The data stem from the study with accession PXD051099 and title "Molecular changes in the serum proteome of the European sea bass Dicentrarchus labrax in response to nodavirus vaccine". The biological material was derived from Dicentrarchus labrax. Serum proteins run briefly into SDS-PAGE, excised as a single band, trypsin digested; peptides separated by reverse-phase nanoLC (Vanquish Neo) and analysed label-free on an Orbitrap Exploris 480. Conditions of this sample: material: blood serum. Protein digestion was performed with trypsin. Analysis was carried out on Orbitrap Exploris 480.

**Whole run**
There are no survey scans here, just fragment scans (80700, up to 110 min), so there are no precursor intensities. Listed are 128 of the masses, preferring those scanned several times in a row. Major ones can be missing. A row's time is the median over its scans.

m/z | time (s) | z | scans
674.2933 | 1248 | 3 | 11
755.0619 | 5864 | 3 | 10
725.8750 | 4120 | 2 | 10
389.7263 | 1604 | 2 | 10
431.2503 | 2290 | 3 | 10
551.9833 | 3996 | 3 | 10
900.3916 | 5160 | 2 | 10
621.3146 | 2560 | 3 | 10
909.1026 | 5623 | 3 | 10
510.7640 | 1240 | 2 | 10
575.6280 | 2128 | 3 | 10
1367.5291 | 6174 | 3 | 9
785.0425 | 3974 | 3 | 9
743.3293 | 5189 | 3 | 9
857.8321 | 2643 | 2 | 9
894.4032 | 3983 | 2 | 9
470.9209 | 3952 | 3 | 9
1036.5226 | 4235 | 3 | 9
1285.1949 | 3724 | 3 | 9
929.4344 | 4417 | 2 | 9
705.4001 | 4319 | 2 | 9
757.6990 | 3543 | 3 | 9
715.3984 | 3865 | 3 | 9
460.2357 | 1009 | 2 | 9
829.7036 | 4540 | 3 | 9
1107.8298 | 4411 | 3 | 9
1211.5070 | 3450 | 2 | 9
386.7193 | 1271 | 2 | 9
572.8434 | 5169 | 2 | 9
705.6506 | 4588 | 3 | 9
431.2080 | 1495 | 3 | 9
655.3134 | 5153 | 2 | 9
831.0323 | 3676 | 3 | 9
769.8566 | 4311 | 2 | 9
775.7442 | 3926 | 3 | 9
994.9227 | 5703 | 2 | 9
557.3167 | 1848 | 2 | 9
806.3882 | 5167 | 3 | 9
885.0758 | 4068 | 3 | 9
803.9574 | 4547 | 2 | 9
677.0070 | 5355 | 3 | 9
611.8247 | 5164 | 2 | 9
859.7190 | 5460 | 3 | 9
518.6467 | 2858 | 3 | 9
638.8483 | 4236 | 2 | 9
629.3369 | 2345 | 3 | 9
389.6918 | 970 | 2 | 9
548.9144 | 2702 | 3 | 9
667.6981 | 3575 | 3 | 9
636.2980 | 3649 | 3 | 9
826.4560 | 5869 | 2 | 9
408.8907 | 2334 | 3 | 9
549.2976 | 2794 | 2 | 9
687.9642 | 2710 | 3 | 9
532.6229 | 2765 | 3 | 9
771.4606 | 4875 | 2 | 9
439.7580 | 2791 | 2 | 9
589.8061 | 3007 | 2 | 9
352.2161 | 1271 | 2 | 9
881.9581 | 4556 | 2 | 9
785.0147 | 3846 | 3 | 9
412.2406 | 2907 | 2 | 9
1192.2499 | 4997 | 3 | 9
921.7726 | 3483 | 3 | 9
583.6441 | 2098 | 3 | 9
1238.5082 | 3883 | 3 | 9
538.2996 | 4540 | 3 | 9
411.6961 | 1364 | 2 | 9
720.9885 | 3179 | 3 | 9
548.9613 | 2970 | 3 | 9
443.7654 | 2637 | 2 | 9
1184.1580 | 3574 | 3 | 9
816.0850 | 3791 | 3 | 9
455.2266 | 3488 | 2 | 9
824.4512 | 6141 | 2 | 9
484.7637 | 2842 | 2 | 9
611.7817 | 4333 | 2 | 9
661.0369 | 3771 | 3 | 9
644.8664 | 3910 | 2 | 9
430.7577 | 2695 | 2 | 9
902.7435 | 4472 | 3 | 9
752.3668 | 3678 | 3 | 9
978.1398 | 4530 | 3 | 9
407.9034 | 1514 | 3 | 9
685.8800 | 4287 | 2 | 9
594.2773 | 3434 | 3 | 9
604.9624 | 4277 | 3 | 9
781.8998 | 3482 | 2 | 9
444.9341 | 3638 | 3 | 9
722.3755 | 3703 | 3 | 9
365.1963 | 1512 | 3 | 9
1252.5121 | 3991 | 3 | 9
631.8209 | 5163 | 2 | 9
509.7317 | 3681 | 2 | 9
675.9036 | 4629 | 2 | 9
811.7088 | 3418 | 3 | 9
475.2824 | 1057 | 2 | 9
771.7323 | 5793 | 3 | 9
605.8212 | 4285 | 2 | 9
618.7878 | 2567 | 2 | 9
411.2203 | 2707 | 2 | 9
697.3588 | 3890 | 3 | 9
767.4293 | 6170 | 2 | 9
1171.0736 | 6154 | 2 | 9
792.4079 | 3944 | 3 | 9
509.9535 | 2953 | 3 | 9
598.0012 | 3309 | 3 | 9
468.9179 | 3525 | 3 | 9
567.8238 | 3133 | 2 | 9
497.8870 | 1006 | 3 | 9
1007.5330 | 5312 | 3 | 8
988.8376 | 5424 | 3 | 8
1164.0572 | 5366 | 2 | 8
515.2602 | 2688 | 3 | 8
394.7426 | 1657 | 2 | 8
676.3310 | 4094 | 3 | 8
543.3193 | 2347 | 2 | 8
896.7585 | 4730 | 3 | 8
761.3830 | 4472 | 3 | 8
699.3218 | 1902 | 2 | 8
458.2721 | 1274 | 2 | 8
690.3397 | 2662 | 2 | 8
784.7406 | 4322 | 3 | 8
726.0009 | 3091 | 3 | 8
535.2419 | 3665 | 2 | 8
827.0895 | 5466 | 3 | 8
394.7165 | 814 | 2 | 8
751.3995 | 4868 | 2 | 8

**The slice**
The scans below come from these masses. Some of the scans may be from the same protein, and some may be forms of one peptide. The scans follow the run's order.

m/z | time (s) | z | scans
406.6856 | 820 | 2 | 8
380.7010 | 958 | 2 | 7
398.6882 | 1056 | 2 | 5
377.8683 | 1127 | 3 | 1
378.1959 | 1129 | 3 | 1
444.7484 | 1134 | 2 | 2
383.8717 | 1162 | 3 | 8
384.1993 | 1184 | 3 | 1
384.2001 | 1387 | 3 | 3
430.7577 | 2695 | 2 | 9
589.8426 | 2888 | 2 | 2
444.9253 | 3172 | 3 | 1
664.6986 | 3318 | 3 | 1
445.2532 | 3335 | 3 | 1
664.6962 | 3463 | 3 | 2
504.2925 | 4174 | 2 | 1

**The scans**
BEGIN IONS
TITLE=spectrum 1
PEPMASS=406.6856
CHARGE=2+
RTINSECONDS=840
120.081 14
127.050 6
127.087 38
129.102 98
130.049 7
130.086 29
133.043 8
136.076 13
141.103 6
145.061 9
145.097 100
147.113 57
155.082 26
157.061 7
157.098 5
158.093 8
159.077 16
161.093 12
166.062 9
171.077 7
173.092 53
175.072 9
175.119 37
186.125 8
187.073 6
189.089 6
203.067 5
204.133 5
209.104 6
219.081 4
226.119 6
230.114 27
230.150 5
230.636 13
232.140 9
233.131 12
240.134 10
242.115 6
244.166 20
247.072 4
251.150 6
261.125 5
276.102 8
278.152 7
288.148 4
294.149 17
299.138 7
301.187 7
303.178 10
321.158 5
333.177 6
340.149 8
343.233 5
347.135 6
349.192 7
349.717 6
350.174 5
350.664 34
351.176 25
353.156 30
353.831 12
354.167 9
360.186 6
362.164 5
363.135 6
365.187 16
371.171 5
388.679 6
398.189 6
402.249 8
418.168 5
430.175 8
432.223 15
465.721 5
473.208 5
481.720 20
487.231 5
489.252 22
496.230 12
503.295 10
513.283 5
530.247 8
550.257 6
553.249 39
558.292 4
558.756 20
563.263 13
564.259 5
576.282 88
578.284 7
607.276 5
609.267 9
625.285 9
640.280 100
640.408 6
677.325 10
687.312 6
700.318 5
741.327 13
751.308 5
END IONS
Best hit: ATSGMAM[Oxidation]K (95%); ATSGM[Oxidation]AMK (5%)
The fragments leave the site open.
From: Cystatin fetuin-B-type domain-containing protein (A0A8P4G3X5)
Interpreted peaks for the leading candidate:
mz,ion
129.102,y1-H2O+
130.086,y1-NH3+
145.097,a2+
147.113,y1+
155.082,b2-H2O+
173.092,b2+
230.150,y2-CH4SO+
242.115,b3-H2O+
276.102,int(SGM)
294.149,y2+
299.138,b4-H2O+
301.187,y3-CH4SO+
362.164,y7-H2O++
365.187,y3+
371.171,y7++
430.175,b5-H2O+
489.252,y5-CH4SO+
496.230,y4+
553.249,y5+
576.282,y6-CH4SO+
640.280,y6+
677.325,y7-CH4SO+
741.327,y7+

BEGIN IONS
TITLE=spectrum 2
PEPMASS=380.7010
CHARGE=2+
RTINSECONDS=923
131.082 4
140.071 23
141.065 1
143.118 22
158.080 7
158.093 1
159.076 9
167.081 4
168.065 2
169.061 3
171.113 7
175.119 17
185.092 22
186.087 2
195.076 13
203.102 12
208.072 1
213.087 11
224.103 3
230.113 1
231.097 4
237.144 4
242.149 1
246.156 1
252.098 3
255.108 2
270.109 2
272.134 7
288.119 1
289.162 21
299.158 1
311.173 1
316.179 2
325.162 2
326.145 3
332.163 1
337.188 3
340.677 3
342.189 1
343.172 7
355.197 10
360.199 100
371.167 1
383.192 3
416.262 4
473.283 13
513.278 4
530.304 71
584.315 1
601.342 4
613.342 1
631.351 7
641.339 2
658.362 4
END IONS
Best hit: ETGLANR (99%)
From: Cystatin fetuin-B-type domain-containing protein (A0A8P4G3X5)
Interpreted peaks:
mz,ion
143.118,int(GL-CO)
158.093,y1-NH3+
171.113,int(GL)
175.119,y1+
186.087,int(AN)
203.102,a2+
213.087,b2-H2O+
231.097,b2+
237.144,y4++
242.149,int(GLA)
270.109,b3-H2O+
272.134,y2-NH3+
288.119,b3+
289.162,y2+
316.179,y6++
342.189,y3-H2O+
343.172,y3-NH3+
360.199,y3+
383.192,b4-H2O+
473.283,y4+
513.278,y5-NH3+
530.304,y5+
613.342,y6-H2O+
631.351,y6+
Another precursor seems to contribute: TGANGIAR, charge 2, m/z 380.21; its peaks: b2+ 159.076, b3+ 230.113, y2+ 246.156, y4+ 416.262, y6+ 601.342, y7+ 658.362

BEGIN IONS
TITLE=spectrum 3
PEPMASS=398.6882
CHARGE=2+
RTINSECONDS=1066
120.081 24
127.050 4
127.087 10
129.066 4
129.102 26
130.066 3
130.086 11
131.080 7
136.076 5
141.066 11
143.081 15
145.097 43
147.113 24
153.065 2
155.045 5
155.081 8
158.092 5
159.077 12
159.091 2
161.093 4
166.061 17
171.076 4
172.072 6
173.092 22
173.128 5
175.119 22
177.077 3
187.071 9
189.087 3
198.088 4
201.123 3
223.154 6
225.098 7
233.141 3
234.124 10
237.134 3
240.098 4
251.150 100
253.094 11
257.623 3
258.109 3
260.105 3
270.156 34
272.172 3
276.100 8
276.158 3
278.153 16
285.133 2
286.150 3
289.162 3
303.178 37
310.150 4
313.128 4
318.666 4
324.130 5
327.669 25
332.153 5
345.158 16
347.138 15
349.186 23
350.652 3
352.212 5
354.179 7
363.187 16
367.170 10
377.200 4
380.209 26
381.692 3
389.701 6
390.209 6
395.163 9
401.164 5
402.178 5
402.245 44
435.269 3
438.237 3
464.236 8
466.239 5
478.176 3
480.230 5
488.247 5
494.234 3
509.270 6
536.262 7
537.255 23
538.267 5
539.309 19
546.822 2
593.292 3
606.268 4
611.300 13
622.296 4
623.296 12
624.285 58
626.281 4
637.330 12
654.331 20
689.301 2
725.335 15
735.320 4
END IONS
Relative to scan 1, the neutral mass is about 15.99 Da lighter. The peaks in common include scan 1's b2+ and y1+. Shifted by that mass: scan 1's y2+ to 278.153, y3+ to 349.186, y4+ to 480.230, y5+ to 537.255, y6+ to 624.285.
Best hit: ATSGMAMK (99%)
From: Cystatin fetuin-B-type domain-containing protein (A0A8P4G3X5)
Interpreted peaks:
mz,ion
129.102,y1-H2O+
130.086,y1-NH3+
145.097,a2+
147.113,y1+
155.081,b2-H2O+
173.092,b2+
260.105,int(GMA)
276.100,int(SGM)
278.153,y2+
347.138,int(SGMA)
349.186,y3+
480.230,y4+
537.255,y5+
606.268,y6-H2O+
624.285,y6+
725.335,y7+

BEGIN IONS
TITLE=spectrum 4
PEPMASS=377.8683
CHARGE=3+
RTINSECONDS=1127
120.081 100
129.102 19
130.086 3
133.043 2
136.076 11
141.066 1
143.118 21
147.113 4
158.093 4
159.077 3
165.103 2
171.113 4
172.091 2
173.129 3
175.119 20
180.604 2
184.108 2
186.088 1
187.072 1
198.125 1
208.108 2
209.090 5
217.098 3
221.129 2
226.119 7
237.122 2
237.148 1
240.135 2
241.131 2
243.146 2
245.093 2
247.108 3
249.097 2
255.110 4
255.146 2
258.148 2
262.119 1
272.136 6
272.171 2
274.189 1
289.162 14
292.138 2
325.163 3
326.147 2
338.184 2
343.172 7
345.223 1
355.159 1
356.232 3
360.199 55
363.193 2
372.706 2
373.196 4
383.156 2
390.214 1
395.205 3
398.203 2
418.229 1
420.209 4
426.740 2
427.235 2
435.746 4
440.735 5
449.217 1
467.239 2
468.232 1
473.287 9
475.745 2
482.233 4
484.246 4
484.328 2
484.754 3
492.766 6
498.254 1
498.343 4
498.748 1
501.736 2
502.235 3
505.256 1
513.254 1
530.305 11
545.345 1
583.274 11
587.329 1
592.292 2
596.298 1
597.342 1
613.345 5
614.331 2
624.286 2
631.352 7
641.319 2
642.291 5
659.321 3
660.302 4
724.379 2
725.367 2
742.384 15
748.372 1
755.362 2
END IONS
Compared with scan 2, the neutral mass is about 371.20 Da heavier. The peaks in common include scan 2's y1+, y2+, y3+, y4+, y4++, y5+ and y6+. Shifted by that mass: scan 2's b3+ to 659.321 (b6+ here).
Best hit: FNKE[Dehydrated]TGLANR (65%); FNKET[Dehydrated]GLANR (20%)
The fragments leave the site open.
From: Cystatin fetuin-B-type domain-containing protein (A0A8P4G3X5)
Interpreted peaks for the leading candidate:
mz,ion
120.081,Imm-F
141.066,int(TG-H2O)
143.118,int(GL-CO)
158.093,y1-NH3+
159.077,int(TG)
171.113,int(GL)
172.091,y3-NH3++
175.119,y1+
180.604,y3++
186.088,int(AN)
237.148,y4++
240.135,int(KE[Dehydrated])
243.146,int(NK)
245.093,b2-NH3+
262.119,b2+
272.136,y2-NH3+
289.162,y2+
343.172,y3-NH3+
360.199,y3+
390.214,b3+
398.203,int(KE[Dehydrated]TG)
426.740,y8-H2O++
427.235,y8-NH3++
435.746,y8++
473.287,y4+
484.246,y9-NH3++
492.766,y9++
530.305,y5+
613.345,y6-H2O+
614.331,y6-NH3+
631.352,y6+
642.291,b6-NH3+
659.321,b6+
724.379,y7-H2O+
725.367,y7-NH3+
742.384,y7+

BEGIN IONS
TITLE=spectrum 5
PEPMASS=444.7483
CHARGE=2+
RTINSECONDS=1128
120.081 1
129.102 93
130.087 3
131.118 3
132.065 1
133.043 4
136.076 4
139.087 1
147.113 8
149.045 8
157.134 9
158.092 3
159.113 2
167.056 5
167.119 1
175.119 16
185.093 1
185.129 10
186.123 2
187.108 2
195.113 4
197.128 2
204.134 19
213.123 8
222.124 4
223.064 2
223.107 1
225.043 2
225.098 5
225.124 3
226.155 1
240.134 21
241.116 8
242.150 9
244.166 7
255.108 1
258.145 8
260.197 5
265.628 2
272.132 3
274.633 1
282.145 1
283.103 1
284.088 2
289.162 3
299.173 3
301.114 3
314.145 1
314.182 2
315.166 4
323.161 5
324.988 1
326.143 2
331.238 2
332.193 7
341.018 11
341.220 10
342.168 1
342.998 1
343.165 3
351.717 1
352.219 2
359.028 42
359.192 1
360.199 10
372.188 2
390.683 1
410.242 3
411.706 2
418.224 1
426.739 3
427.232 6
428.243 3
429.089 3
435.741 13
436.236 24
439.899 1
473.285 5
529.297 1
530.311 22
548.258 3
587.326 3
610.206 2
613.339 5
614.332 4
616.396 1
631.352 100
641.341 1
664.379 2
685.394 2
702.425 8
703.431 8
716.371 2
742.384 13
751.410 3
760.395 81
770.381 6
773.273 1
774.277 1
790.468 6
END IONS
Compared with scan 2, the neutral mass is about 128.09 Da heavier. Shared peaks include that scan's y1+, y2+, y3+, y4+ and y6+. Moved by the same mass: scan 2's b2+ to 359.192 (b3+ here).
Best hit: KETGLANR (99%)
From: Cystatin fetuin-B-type domain-containing protein (A0A8P4G3X5)
Interpreted peaks:
mz,ion
157.134,int(LA-CO)
158.092,y1-NH3+
175.119,y1+
185.129,int(LA)
240.134,b2-H2O+
241.116,b2-NH3+
242.150,int(GLA)
258.145,b2+
272.132,y2-NH3+
289.162,y2+
299.173,int(LAN)
342.168,b3-NH3+
359.192,b3+
360.199,y3+
372.188,y7-NH3++
435.741,precursor-H2O++
436.236,precursor-NH3++
473.285,y4+
529.297,b5+
613.339,y6-H2O+
631.352,y6+
742.384,y7-H2O+
760.395,y7+

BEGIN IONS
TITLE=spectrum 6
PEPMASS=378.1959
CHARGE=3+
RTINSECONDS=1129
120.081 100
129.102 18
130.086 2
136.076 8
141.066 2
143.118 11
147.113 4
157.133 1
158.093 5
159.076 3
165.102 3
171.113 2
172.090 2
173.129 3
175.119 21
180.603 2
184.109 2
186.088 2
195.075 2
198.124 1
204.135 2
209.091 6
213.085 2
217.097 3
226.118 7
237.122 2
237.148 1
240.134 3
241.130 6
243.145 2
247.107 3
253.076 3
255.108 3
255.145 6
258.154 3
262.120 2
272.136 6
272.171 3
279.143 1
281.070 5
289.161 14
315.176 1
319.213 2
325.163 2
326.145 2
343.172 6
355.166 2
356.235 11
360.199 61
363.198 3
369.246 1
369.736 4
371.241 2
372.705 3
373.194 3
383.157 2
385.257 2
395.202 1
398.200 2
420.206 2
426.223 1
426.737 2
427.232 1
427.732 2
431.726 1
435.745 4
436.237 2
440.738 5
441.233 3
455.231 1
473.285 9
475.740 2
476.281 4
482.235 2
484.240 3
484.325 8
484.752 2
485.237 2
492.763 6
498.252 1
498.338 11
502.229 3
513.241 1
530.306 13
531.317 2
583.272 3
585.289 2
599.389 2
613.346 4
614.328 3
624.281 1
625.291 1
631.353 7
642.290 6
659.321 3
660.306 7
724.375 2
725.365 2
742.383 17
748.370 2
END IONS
Best hit: FN[Ammonia-loss]KETGLANR (35%); other (65%)
From: Cystatin fetuin-B-type domain-containing protein (A0A8P4G3X5), if the peptide is right
Interpreted peaks:
mz,ion
120.081,Imm-F
141.066,int(TG-H2O)
143.118,int(GL-CO)
158.093,y1-NH3+
159.076,int(TG)
171.113,int(GL)
172.090,y3-NH3++
175.119,y1+
180.603,y3++
186.088,int(AN)
198.124,int(N[Ammonia-loss]K-CO)
217.097,a2+
226.118,int(N[Ammonia-loss]K)
237.148,y4++
272.136,y2-NH3+
289.161,y2+
343.172,y3-NH3+
360.199,y3+
373.194,b3+
435.745,y8-H2O++
436.237,y8-NH3++
473.285,y4+
484.752,y9-NH3++
502.229,b4+
530.306,y5+
613.346,y6-H2O+
614.328,y6-NH3+
631.353,y6+
642.290,b6-H2O+
660.306,b6+
742.383,y7-H2O+

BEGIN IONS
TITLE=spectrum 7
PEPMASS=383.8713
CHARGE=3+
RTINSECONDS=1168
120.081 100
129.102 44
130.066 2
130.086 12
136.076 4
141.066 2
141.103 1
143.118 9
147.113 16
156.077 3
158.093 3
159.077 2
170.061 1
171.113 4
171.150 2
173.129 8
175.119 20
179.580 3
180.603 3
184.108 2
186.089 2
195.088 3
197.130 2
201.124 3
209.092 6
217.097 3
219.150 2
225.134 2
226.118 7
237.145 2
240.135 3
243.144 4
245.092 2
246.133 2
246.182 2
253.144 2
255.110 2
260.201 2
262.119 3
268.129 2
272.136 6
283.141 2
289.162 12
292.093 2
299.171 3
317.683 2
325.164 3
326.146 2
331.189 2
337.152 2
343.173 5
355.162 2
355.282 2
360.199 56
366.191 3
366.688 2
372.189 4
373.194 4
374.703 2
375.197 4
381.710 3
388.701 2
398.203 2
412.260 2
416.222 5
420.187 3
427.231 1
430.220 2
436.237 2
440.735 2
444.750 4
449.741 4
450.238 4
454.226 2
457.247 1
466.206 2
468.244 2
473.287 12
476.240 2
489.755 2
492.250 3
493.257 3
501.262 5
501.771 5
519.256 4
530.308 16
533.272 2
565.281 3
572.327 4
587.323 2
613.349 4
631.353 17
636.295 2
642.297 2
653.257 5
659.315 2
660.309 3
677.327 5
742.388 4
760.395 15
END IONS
Against scan 5, this peptide measures about 261.11 Da heavier. The peaks in common include scan 5's y1+, y2+, y3+, y4+, y6+ and y7+. Shifted by that mass: scan 5's b2+ to 519.256 (b4+ here).
Best hit: FNKETGLANR (99%)
From: Cystatin fetuin-B-type domain-containing protein (A0A8P4G3X5)
Interpreted peaks:
mz,ion
120.081,Imm-F
141.066,int(TG-H2O)
143.118,int(GL-CO)
158.093,y1-NH3+
159.077,int(TG)
171.113,int(GL)
175.119,y1+
180.603,y3++
186.089,int(AN)
237.145,y4++
243.144,int(NK)
245.092,b2-NH3+
262.119,b2+
272.136,y2-NH3+
289.162,y2+
299.171,int(LAN)
343.173,y3-NH3+
360.199,y3+
372.189,y7-NH3++
436.237,y8-NH3++
444.750,y8++
473.287,y4+
493.257,y9-NH3++
501.771,y9++
519.256,b4+
530.308,y5+
631.353,y6+
659.315,b6-H2O+
677.327,b6+
742.388,y7-H2O+
760.395,y7+

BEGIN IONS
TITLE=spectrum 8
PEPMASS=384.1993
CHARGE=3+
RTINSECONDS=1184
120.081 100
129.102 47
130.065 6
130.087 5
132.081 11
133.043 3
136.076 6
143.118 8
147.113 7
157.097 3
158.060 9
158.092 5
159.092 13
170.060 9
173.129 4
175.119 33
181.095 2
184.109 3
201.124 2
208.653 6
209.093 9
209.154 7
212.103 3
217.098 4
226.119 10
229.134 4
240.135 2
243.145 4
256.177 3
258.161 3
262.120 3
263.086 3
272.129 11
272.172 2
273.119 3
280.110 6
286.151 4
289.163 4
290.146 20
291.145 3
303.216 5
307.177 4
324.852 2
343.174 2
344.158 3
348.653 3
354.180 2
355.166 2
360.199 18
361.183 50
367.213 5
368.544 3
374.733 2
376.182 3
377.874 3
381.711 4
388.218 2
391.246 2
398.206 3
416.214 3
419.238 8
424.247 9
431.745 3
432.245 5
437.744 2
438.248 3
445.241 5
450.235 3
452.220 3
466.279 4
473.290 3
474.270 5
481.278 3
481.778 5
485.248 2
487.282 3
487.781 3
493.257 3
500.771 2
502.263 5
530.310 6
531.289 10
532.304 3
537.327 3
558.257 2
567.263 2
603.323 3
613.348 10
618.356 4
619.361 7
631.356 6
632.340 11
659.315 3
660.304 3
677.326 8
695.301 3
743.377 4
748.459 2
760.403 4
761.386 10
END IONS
Against scan 7, this peptide measures about 0.98 Da heavier. Shared peaks include that scan's b2+, b6+ and y1+. Moved by the same mass, divided by the ion's charge: scan 7's y2+ to 290.146, y3+ to 361.183, y3++ to 181.095, y4+ to 474.270, y5+ to 531.289.
Best hit: FNKETGLAN[Deamidated]R (99%)
From: Cystatin fetuin-B-type domain-containing protein (A0A8P4G3X5)
Interpreted peaks:
mz,ion
120.081,Imm-F
158.092,y1-NH3+
175.119,y1+
181.095,y3++
243.145,int(NK)
262.120,b2+
273.119,y2-NH3+
290.146,y2+
343.174,y3-H2O+
344.158,y3-NH3+
361.183,y3+
416.214,int(KETG)
445.241,y8++
474.270,y4+
493.257,y9-H2O++
502.263,y9++
531.289,y5+
632.340,y6+
659.315,b6-H2O+
660.304,b6-NH3+
677.326,b6+
761.386,y7+

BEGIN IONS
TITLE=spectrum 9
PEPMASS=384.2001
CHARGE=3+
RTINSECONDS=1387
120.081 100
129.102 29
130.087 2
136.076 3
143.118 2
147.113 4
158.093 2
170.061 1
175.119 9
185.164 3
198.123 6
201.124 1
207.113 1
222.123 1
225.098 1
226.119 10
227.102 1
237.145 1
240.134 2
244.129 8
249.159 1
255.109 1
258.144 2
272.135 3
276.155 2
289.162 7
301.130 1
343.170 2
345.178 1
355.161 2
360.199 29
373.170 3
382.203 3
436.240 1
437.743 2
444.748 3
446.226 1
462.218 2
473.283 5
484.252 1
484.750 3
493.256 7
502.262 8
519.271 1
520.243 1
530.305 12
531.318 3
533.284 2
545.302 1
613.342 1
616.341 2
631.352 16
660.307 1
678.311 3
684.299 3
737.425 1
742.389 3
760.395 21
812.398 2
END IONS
Relative to scan 7, this peptide measures about 0.99 Da heavier. The peaks in common include that scan's y2+, y3+, y4+, y4++, y5+, y6+, y7+ and y8++. Moved by the same mass, divided by the ion's charge: scan 7's b4+ to 520.243, b6+ to 678.311, y9++ to 502.262.
Best hit: FN[Deamidated]KETGLANR (99%)
From: Cystatin fetuin-B-type domain-containing protein (A0A8P4G3X5)
Interpreted peaks:
mz,ion
120.081,Imm-F
158.093,y1-NH3+
175.119,y1+
237.145,y4++
240.134,int(KE-H2O)
244.129,int(N[Deamidated]K)
258.144,int(KE)
272.135,y2-NH3+
289.162,y2+
343.170,y3-NH3+
355.161,int(N[Deamidated]KE-H2O)
360.199,y3+
373.170,int(N[Deamidated]KE)
436.240,y8-NH3++
444.748,y8++
473.283,y4+
493.256,y9-H2O++
502.262,y9++
520.243,b4+
530.305,y5+
613.342,y6-H2O+
631.352,y6+
678.311,b6+
742.389,y7-H2O+
760.395,y7+

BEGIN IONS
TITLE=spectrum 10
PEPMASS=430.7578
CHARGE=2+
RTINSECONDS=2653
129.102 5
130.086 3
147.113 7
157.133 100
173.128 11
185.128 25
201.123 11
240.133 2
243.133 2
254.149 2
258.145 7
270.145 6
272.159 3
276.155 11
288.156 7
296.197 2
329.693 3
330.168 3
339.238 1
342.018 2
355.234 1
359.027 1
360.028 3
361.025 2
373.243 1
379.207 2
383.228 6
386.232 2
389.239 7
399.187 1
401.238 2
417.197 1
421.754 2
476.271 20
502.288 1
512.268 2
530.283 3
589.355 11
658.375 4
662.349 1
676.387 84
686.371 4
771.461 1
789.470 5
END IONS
Best hit: ALSLSLEK (99%)
From: Cystatin fetuin-B-type domain-containing protein (A0A8P4G3X5)
Interpreted peaks:
mz,ion
129.102,y1-H2O+
130.086,y1-NH3+
147.113,y1+
157.133,a2+
173.128,int(LS-CO)
185.128,b2+
201.123,int(LS)
243.133,int(LE)
254.149,b3-H2O+
258.145,y2-H2O+
270.145,int(SLS-H2O)
272.159,b3+
276.155,y2+
288.156,int(SLS)
329.693,y6-H2O++
330.168,int(SLE)
386.232,y7-H2O++
389.239,y3+
401.238,int(LSLS)
421.754,precursor-H2O++
476.271,y4+
589.355,y5+
658.375,y6-H2O+
676.387,y6+
771.461,y7-H2O+
789.470,y7+

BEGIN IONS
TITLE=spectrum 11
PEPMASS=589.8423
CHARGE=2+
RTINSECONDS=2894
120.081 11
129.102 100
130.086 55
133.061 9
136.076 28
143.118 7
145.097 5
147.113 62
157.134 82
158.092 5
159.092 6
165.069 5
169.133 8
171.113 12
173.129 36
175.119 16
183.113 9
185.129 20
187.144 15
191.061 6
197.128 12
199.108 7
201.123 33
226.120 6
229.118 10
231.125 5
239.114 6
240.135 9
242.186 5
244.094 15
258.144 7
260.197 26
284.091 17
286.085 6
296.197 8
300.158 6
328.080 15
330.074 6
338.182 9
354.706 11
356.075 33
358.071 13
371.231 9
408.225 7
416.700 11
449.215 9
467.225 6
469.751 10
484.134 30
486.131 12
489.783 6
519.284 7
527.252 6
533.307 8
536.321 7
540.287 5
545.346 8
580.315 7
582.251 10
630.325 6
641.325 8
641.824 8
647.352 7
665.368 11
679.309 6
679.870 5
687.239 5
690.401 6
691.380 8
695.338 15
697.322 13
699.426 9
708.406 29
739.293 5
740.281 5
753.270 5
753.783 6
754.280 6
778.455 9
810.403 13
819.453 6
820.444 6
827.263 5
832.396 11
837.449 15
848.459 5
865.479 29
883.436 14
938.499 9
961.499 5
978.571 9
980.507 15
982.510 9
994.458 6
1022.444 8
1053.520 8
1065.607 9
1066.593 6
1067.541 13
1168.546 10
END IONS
Best hit: LSLSLEKFNK (99%)
From: Cystatin fetuin-B-type domain-containing protein (A0A8P4G3X5)
Interpreted peaks:
mz,ion
120.081,Imm-F
129.102,y1-H2O+
130.086,y1-NH3+
147.113,y1+
173.129,a2+
183.113,b2-H2O+
201.123,b2+
296.197,b3-H2O+
371.231,int(LEK)
408.225,y3+
489.783,y8++
519.284,y4-NH3+
533.307,y9++
536.321,y4+
647.352,y5-H2O+
665.368,y5+
778.455,y6+
848.459,y7-NH3+
865.479,y7+
978.571,y8+
1065.607,y9+

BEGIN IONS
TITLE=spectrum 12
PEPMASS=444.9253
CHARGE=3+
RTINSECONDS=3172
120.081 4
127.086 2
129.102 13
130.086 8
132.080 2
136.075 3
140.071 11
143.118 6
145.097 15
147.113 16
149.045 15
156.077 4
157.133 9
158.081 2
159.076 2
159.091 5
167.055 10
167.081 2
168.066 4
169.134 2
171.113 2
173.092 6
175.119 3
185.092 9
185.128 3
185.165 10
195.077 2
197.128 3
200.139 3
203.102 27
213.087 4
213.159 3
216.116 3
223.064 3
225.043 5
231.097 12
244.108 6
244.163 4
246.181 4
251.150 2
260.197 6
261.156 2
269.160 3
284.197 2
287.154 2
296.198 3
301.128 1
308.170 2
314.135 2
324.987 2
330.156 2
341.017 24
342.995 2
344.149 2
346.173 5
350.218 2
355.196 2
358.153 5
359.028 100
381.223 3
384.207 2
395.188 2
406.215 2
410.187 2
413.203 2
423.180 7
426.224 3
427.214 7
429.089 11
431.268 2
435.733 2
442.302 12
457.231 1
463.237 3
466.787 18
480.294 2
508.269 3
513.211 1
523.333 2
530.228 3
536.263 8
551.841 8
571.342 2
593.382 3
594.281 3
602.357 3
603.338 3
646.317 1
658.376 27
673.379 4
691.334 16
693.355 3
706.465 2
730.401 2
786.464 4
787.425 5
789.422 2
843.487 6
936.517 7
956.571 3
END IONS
Relative to scan 2, the neutral mass is about 572.37 Da heavier. The peaks in common include scan 2's b2+. Shifted by that mass, divided by the ion's charge: scan 2's y4++ to 523.333 (y9++ here), y6++ to 602.357 (y11++ here).
Best hit: ETGLANRFALLK (99%)
From: Cystatin fetuin-B-type domain-containing protein (A0A8P4G3X5)
Interpreted peaks:
mz,ion
120.081,Imm-F
129.102,y1-H2O+
130.086,y1-NH3+
147.113,y1+
203.102,a2+
213.087,b2-H2O+
231.097,b2+
260.197,y2+
296.198,y5++
431.268,y7++
466.787,y8++
523.333,y9++
551.841,y10++
602.357,y11++
Another precursor seems to contribute: IVAIDDIIVHPK, charge 3, m/z 444.93; its peaks: b2+ 213.159, b3+ 284.197, y3+ 381.223, y4+ 480.294, y6+ 706.465, y8+ 936.517

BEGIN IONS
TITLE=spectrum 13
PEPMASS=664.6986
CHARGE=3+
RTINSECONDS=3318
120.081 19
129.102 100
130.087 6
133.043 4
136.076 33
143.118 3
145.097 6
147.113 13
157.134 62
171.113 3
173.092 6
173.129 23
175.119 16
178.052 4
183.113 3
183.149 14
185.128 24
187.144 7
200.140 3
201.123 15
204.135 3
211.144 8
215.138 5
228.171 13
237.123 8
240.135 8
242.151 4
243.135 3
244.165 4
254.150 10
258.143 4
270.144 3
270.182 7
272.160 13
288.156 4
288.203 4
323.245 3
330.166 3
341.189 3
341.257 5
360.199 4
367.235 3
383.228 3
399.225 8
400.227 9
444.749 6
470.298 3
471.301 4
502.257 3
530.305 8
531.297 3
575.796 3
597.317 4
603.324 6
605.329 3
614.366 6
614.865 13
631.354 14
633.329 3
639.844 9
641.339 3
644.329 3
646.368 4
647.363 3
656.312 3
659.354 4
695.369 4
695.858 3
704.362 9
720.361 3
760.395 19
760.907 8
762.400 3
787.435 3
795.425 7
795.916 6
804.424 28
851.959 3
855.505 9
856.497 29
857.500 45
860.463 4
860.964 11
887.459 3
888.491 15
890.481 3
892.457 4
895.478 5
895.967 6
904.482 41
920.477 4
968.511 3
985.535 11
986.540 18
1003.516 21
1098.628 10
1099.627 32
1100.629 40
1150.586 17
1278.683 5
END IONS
Against scan 9, the neutral mass is about 841.50 Da heavier. Recurring here: scan 9's y1+, y3+, y5+, y6+, y7+, y8++ and y9++.
Best hit: ALSLSLEKFN[Deamidated]KETGLANR (99%)
From: Cystatin fetuin-B-type domain-containing protein (A0A8P4G3X5)
Interpreted peaks:
mz,ion
120.081,Imm-F
157.134,a2+
175.119,y1+
185.128,b2+
242.151,int(GLA)
244.165,a3+
254.150,b3-H2O+
270.144,int(SLS-H2O)
272.160,b3+
288.156,int(SLS)
330.166,int(SLE)
360.199,y3+
367.235,b4-H2O+
444.749,y8++
502.257,y9++
530.305,y5+
575.796,y10++
603.324,y16+++
631.354,y6+
639.844,y11++
695.858,y12-NH3++
704.362,y12++
760.395,y7+
760.907,y13++
795.425,y14-H2O++
795.916,y14-NH3++
804.424,y14++
851.959,y15-H2O++
860.964,y15++
888.491,y8+
895.478,y16-H2O++
895.967,y16-NH3++
904.482,y16++
1003.516,y9+
1150.586,y10+
1278.683,y11+

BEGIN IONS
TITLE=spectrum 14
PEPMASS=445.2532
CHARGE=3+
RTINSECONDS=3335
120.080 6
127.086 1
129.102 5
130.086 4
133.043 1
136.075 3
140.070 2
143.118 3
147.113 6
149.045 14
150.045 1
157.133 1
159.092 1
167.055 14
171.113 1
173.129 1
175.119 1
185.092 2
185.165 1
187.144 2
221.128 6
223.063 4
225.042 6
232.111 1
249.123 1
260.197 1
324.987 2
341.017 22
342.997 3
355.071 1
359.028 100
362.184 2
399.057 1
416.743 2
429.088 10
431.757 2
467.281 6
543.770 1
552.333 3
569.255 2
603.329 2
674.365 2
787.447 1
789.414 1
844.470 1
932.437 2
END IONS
Relative to scan 12, the neutral mass is about 0.98 Da heavier. The peaks in common include scan 12's y1+ and y2+. Shifted by that mass, divided by the ion's charge: scan 12's y7++ to 431.757, y8++ to 467.281, y10++ to 552.333.
Best hit: ETGLAN[Deamidated]RFALLK (85%); other (15%)
From: Cystatin fetuin-B-type domain-containing protein (A0A8P4G3X5)
Interpreted peaks:
mz,ion
120.080,Imm-F
129.102,y1-H2O+
130.086,y1-NH3+
147.113,y1+
187.144,y3++
260.197,y2+
431.757,y7++
467.281,y8++
552.333,y10++
569.255,b6-H2O+

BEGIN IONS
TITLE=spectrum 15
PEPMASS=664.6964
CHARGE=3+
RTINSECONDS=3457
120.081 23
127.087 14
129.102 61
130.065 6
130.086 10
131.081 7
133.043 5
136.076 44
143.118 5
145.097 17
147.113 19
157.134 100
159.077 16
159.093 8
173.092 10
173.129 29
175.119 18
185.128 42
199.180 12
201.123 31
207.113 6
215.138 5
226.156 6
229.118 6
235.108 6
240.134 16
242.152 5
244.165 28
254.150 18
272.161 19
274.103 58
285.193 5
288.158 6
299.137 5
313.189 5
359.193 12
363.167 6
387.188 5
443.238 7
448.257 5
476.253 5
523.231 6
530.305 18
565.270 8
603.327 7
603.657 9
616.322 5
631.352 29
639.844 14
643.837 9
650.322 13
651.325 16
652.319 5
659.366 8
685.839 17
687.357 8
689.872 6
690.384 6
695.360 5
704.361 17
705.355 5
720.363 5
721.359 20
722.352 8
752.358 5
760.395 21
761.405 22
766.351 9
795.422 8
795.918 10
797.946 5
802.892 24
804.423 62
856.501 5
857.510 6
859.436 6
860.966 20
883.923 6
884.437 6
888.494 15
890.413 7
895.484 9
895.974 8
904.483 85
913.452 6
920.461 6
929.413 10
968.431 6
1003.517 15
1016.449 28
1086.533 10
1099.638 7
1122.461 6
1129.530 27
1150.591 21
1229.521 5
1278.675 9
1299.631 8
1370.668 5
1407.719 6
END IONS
The same precursor as scan 13, but 2 min later. The peaks in common include that scan's y10+, y11+, y11++, y12++, y14++, y15++, y16++ and y16+++.
Best hit: ALSLSLEKFN[Deamidated]KETGLANR (99%)
From: Cystatin fetuin-B-type domain-containing protein (A0A8P4G3X5)
Interpreted peaks:
mz,ion
120.081,Imm-F
131.081,int(TG-CO)
157.134,a2+
159.077,int(TG)
173.129,int(LS-CO)
175.119,y1+
185.128,b2+
201.123,int(LS)
242.152,int(GLA)
244.165,a3+
254.150,b3-H2O+
272.161,b3+
288.158,int(SLS)
359.193,int(KET)
530.305,y5+
603.327,y16+++
603.657,y16+++ iso1
631.352,y6+
639.844,y11++
695.360,y12-H2O++
704.361,y12++
760.395,y7+
795.422,y14-H2O++
795.918,y14-H2O++ iso1
804.423,y14++
860.966,y15++
888.494,y8+
895.484,y16-H2O++
895.974,y16-NH3++
904.483,y16++
1003.517,y9+
1150.591,y10+
1278.675,y11+
1407.719,y12+

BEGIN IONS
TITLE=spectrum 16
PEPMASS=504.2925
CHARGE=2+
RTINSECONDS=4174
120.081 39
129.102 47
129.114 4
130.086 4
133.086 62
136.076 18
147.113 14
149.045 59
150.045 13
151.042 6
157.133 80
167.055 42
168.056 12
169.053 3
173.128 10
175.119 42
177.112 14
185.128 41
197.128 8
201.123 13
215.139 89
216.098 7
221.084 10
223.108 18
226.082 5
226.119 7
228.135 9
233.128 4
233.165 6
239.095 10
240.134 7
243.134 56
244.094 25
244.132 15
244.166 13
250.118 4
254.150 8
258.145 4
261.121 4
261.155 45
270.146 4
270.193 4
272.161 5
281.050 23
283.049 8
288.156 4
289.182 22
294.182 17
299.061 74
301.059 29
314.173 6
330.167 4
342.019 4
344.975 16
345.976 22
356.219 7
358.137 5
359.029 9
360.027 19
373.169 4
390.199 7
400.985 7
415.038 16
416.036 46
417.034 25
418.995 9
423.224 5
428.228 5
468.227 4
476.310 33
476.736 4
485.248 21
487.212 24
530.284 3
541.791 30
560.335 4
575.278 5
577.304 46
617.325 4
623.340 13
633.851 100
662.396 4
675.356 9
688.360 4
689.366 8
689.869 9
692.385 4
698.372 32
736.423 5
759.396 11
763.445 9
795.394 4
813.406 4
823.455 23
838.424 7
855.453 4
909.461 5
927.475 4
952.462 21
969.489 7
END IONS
Compared with scan 10, the neutral mass is about 147.07 Da heavier. Recurring here: scan 10's b2+ and b3+. Moved by the same mass: that scan's y1+ to 294.182 (y2+ here), y2+ to 423.224 (y3+ here), y4+ to 623.340 (y5+ here), y5+ to 736.423 (y6+ here), y6+ to 823.455 (y7+ here).
Best hit: ALSLSLEKF (60%); other (40%)
From: Cystatin fetuin-B-type domain-containing protein (A0A8P4G3X5), if the peptide is right
Interpreted peaks:
mz,ion
120.081,Imm-F
157.133,a2+
185.128,b2+
244.166,a3+
254.150,b3-H2O+
272.161,b3+
294.182,y2+
423.224,y3+
623.340,y5+
736.423,y6+
823.455,y7+

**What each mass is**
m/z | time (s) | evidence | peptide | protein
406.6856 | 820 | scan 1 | ATSGMAM[Oxidation]K (site uncertain) | Cystatin fetuin-B-type domain-containing protein (A0A8P4G3X5)
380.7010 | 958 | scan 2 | ETGLANR | Cystatin fetuin-B-type domain-containing protein (A0A8P4G3X5)
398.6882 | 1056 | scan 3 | ATSGMAMK | Cystatin fetuin-B-type domain-containing protein (A0A8P4G3X5)
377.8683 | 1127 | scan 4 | FNKE[Dehydrated]TGLANR (site uncertain) | Cystatin fetuin-B-type domain-containing protein (A0A8P4G3X5)
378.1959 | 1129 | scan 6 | FN[Ammonia-loss]KETGLANR (only a guess) | Cystatin fetuin-B-type domain-containing protein (A0A8P4G3X5), if the peptide is right
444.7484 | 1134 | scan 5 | KETGLANR | Cystatin fetuin-B-type domain-containing protein (A0A8P4G3X5)
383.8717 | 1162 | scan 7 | FNKETGLANR | Cystatin fetuin-B-type domain-containing protein (A0A8P4G3X5)
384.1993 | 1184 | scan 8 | FNKETGLAN[Deamidated]R | Cystatin fetuin-B-type domain-containing protein (A0A8P4G3X5)
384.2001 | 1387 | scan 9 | FN[Deamidated]KETGLANR | Cystatin fetuin-B-type domain-containing protein (A0A8P4G3X5)
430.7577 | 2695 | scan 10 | ALSLSLEK | Cystatin fetuin-B-type domain-containing protein (A0A8P4G3X5)
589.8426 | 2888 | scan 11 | LSLSLEKFNK | Cystatin fetuin-B-type domain-containing protein (A0A8P4G3X5)
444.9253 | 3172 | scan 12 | ETGLANRFALLK | Cystatin fetuin-B-type domain-containing protein (A0A8P4G3X5)
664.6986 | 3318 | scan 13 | ALSLSLEKFN[Deamidated]KETGLANR | Cystatin fetuin-B-type domain-containing protein (A0A8P4G3X5)
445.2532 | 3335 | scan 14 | ETGLAN[Deamidated]RFALLK | Cystatin fetuin-B-type domain-containing protein (A0A8P4G3X5)
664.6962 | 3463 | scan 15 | ALSLSLEKFN[Deamidated]KETGLANR | Cystatin fetuin-B-type domain-containing protein (A0A8P4G3X5)
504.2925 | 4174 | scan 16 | ALSLSLEKF (uncertain) | Cystatin fetuin-B-type domain-containing protein (A0A8P4G3X5), if the peptide is right

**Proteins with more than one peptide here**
- Scans 1, 2, 3, 4, 5, 7, 8, 9, 10, 11, 12, 13, 14 and 15: 8 peptides of Cystatin fetuin-B-type domain-containing protein (A0A8P4G3X5). These scans cover residues 166-188 and 192-199 of its 508 residues. Scans 6 and 16 may belong here too.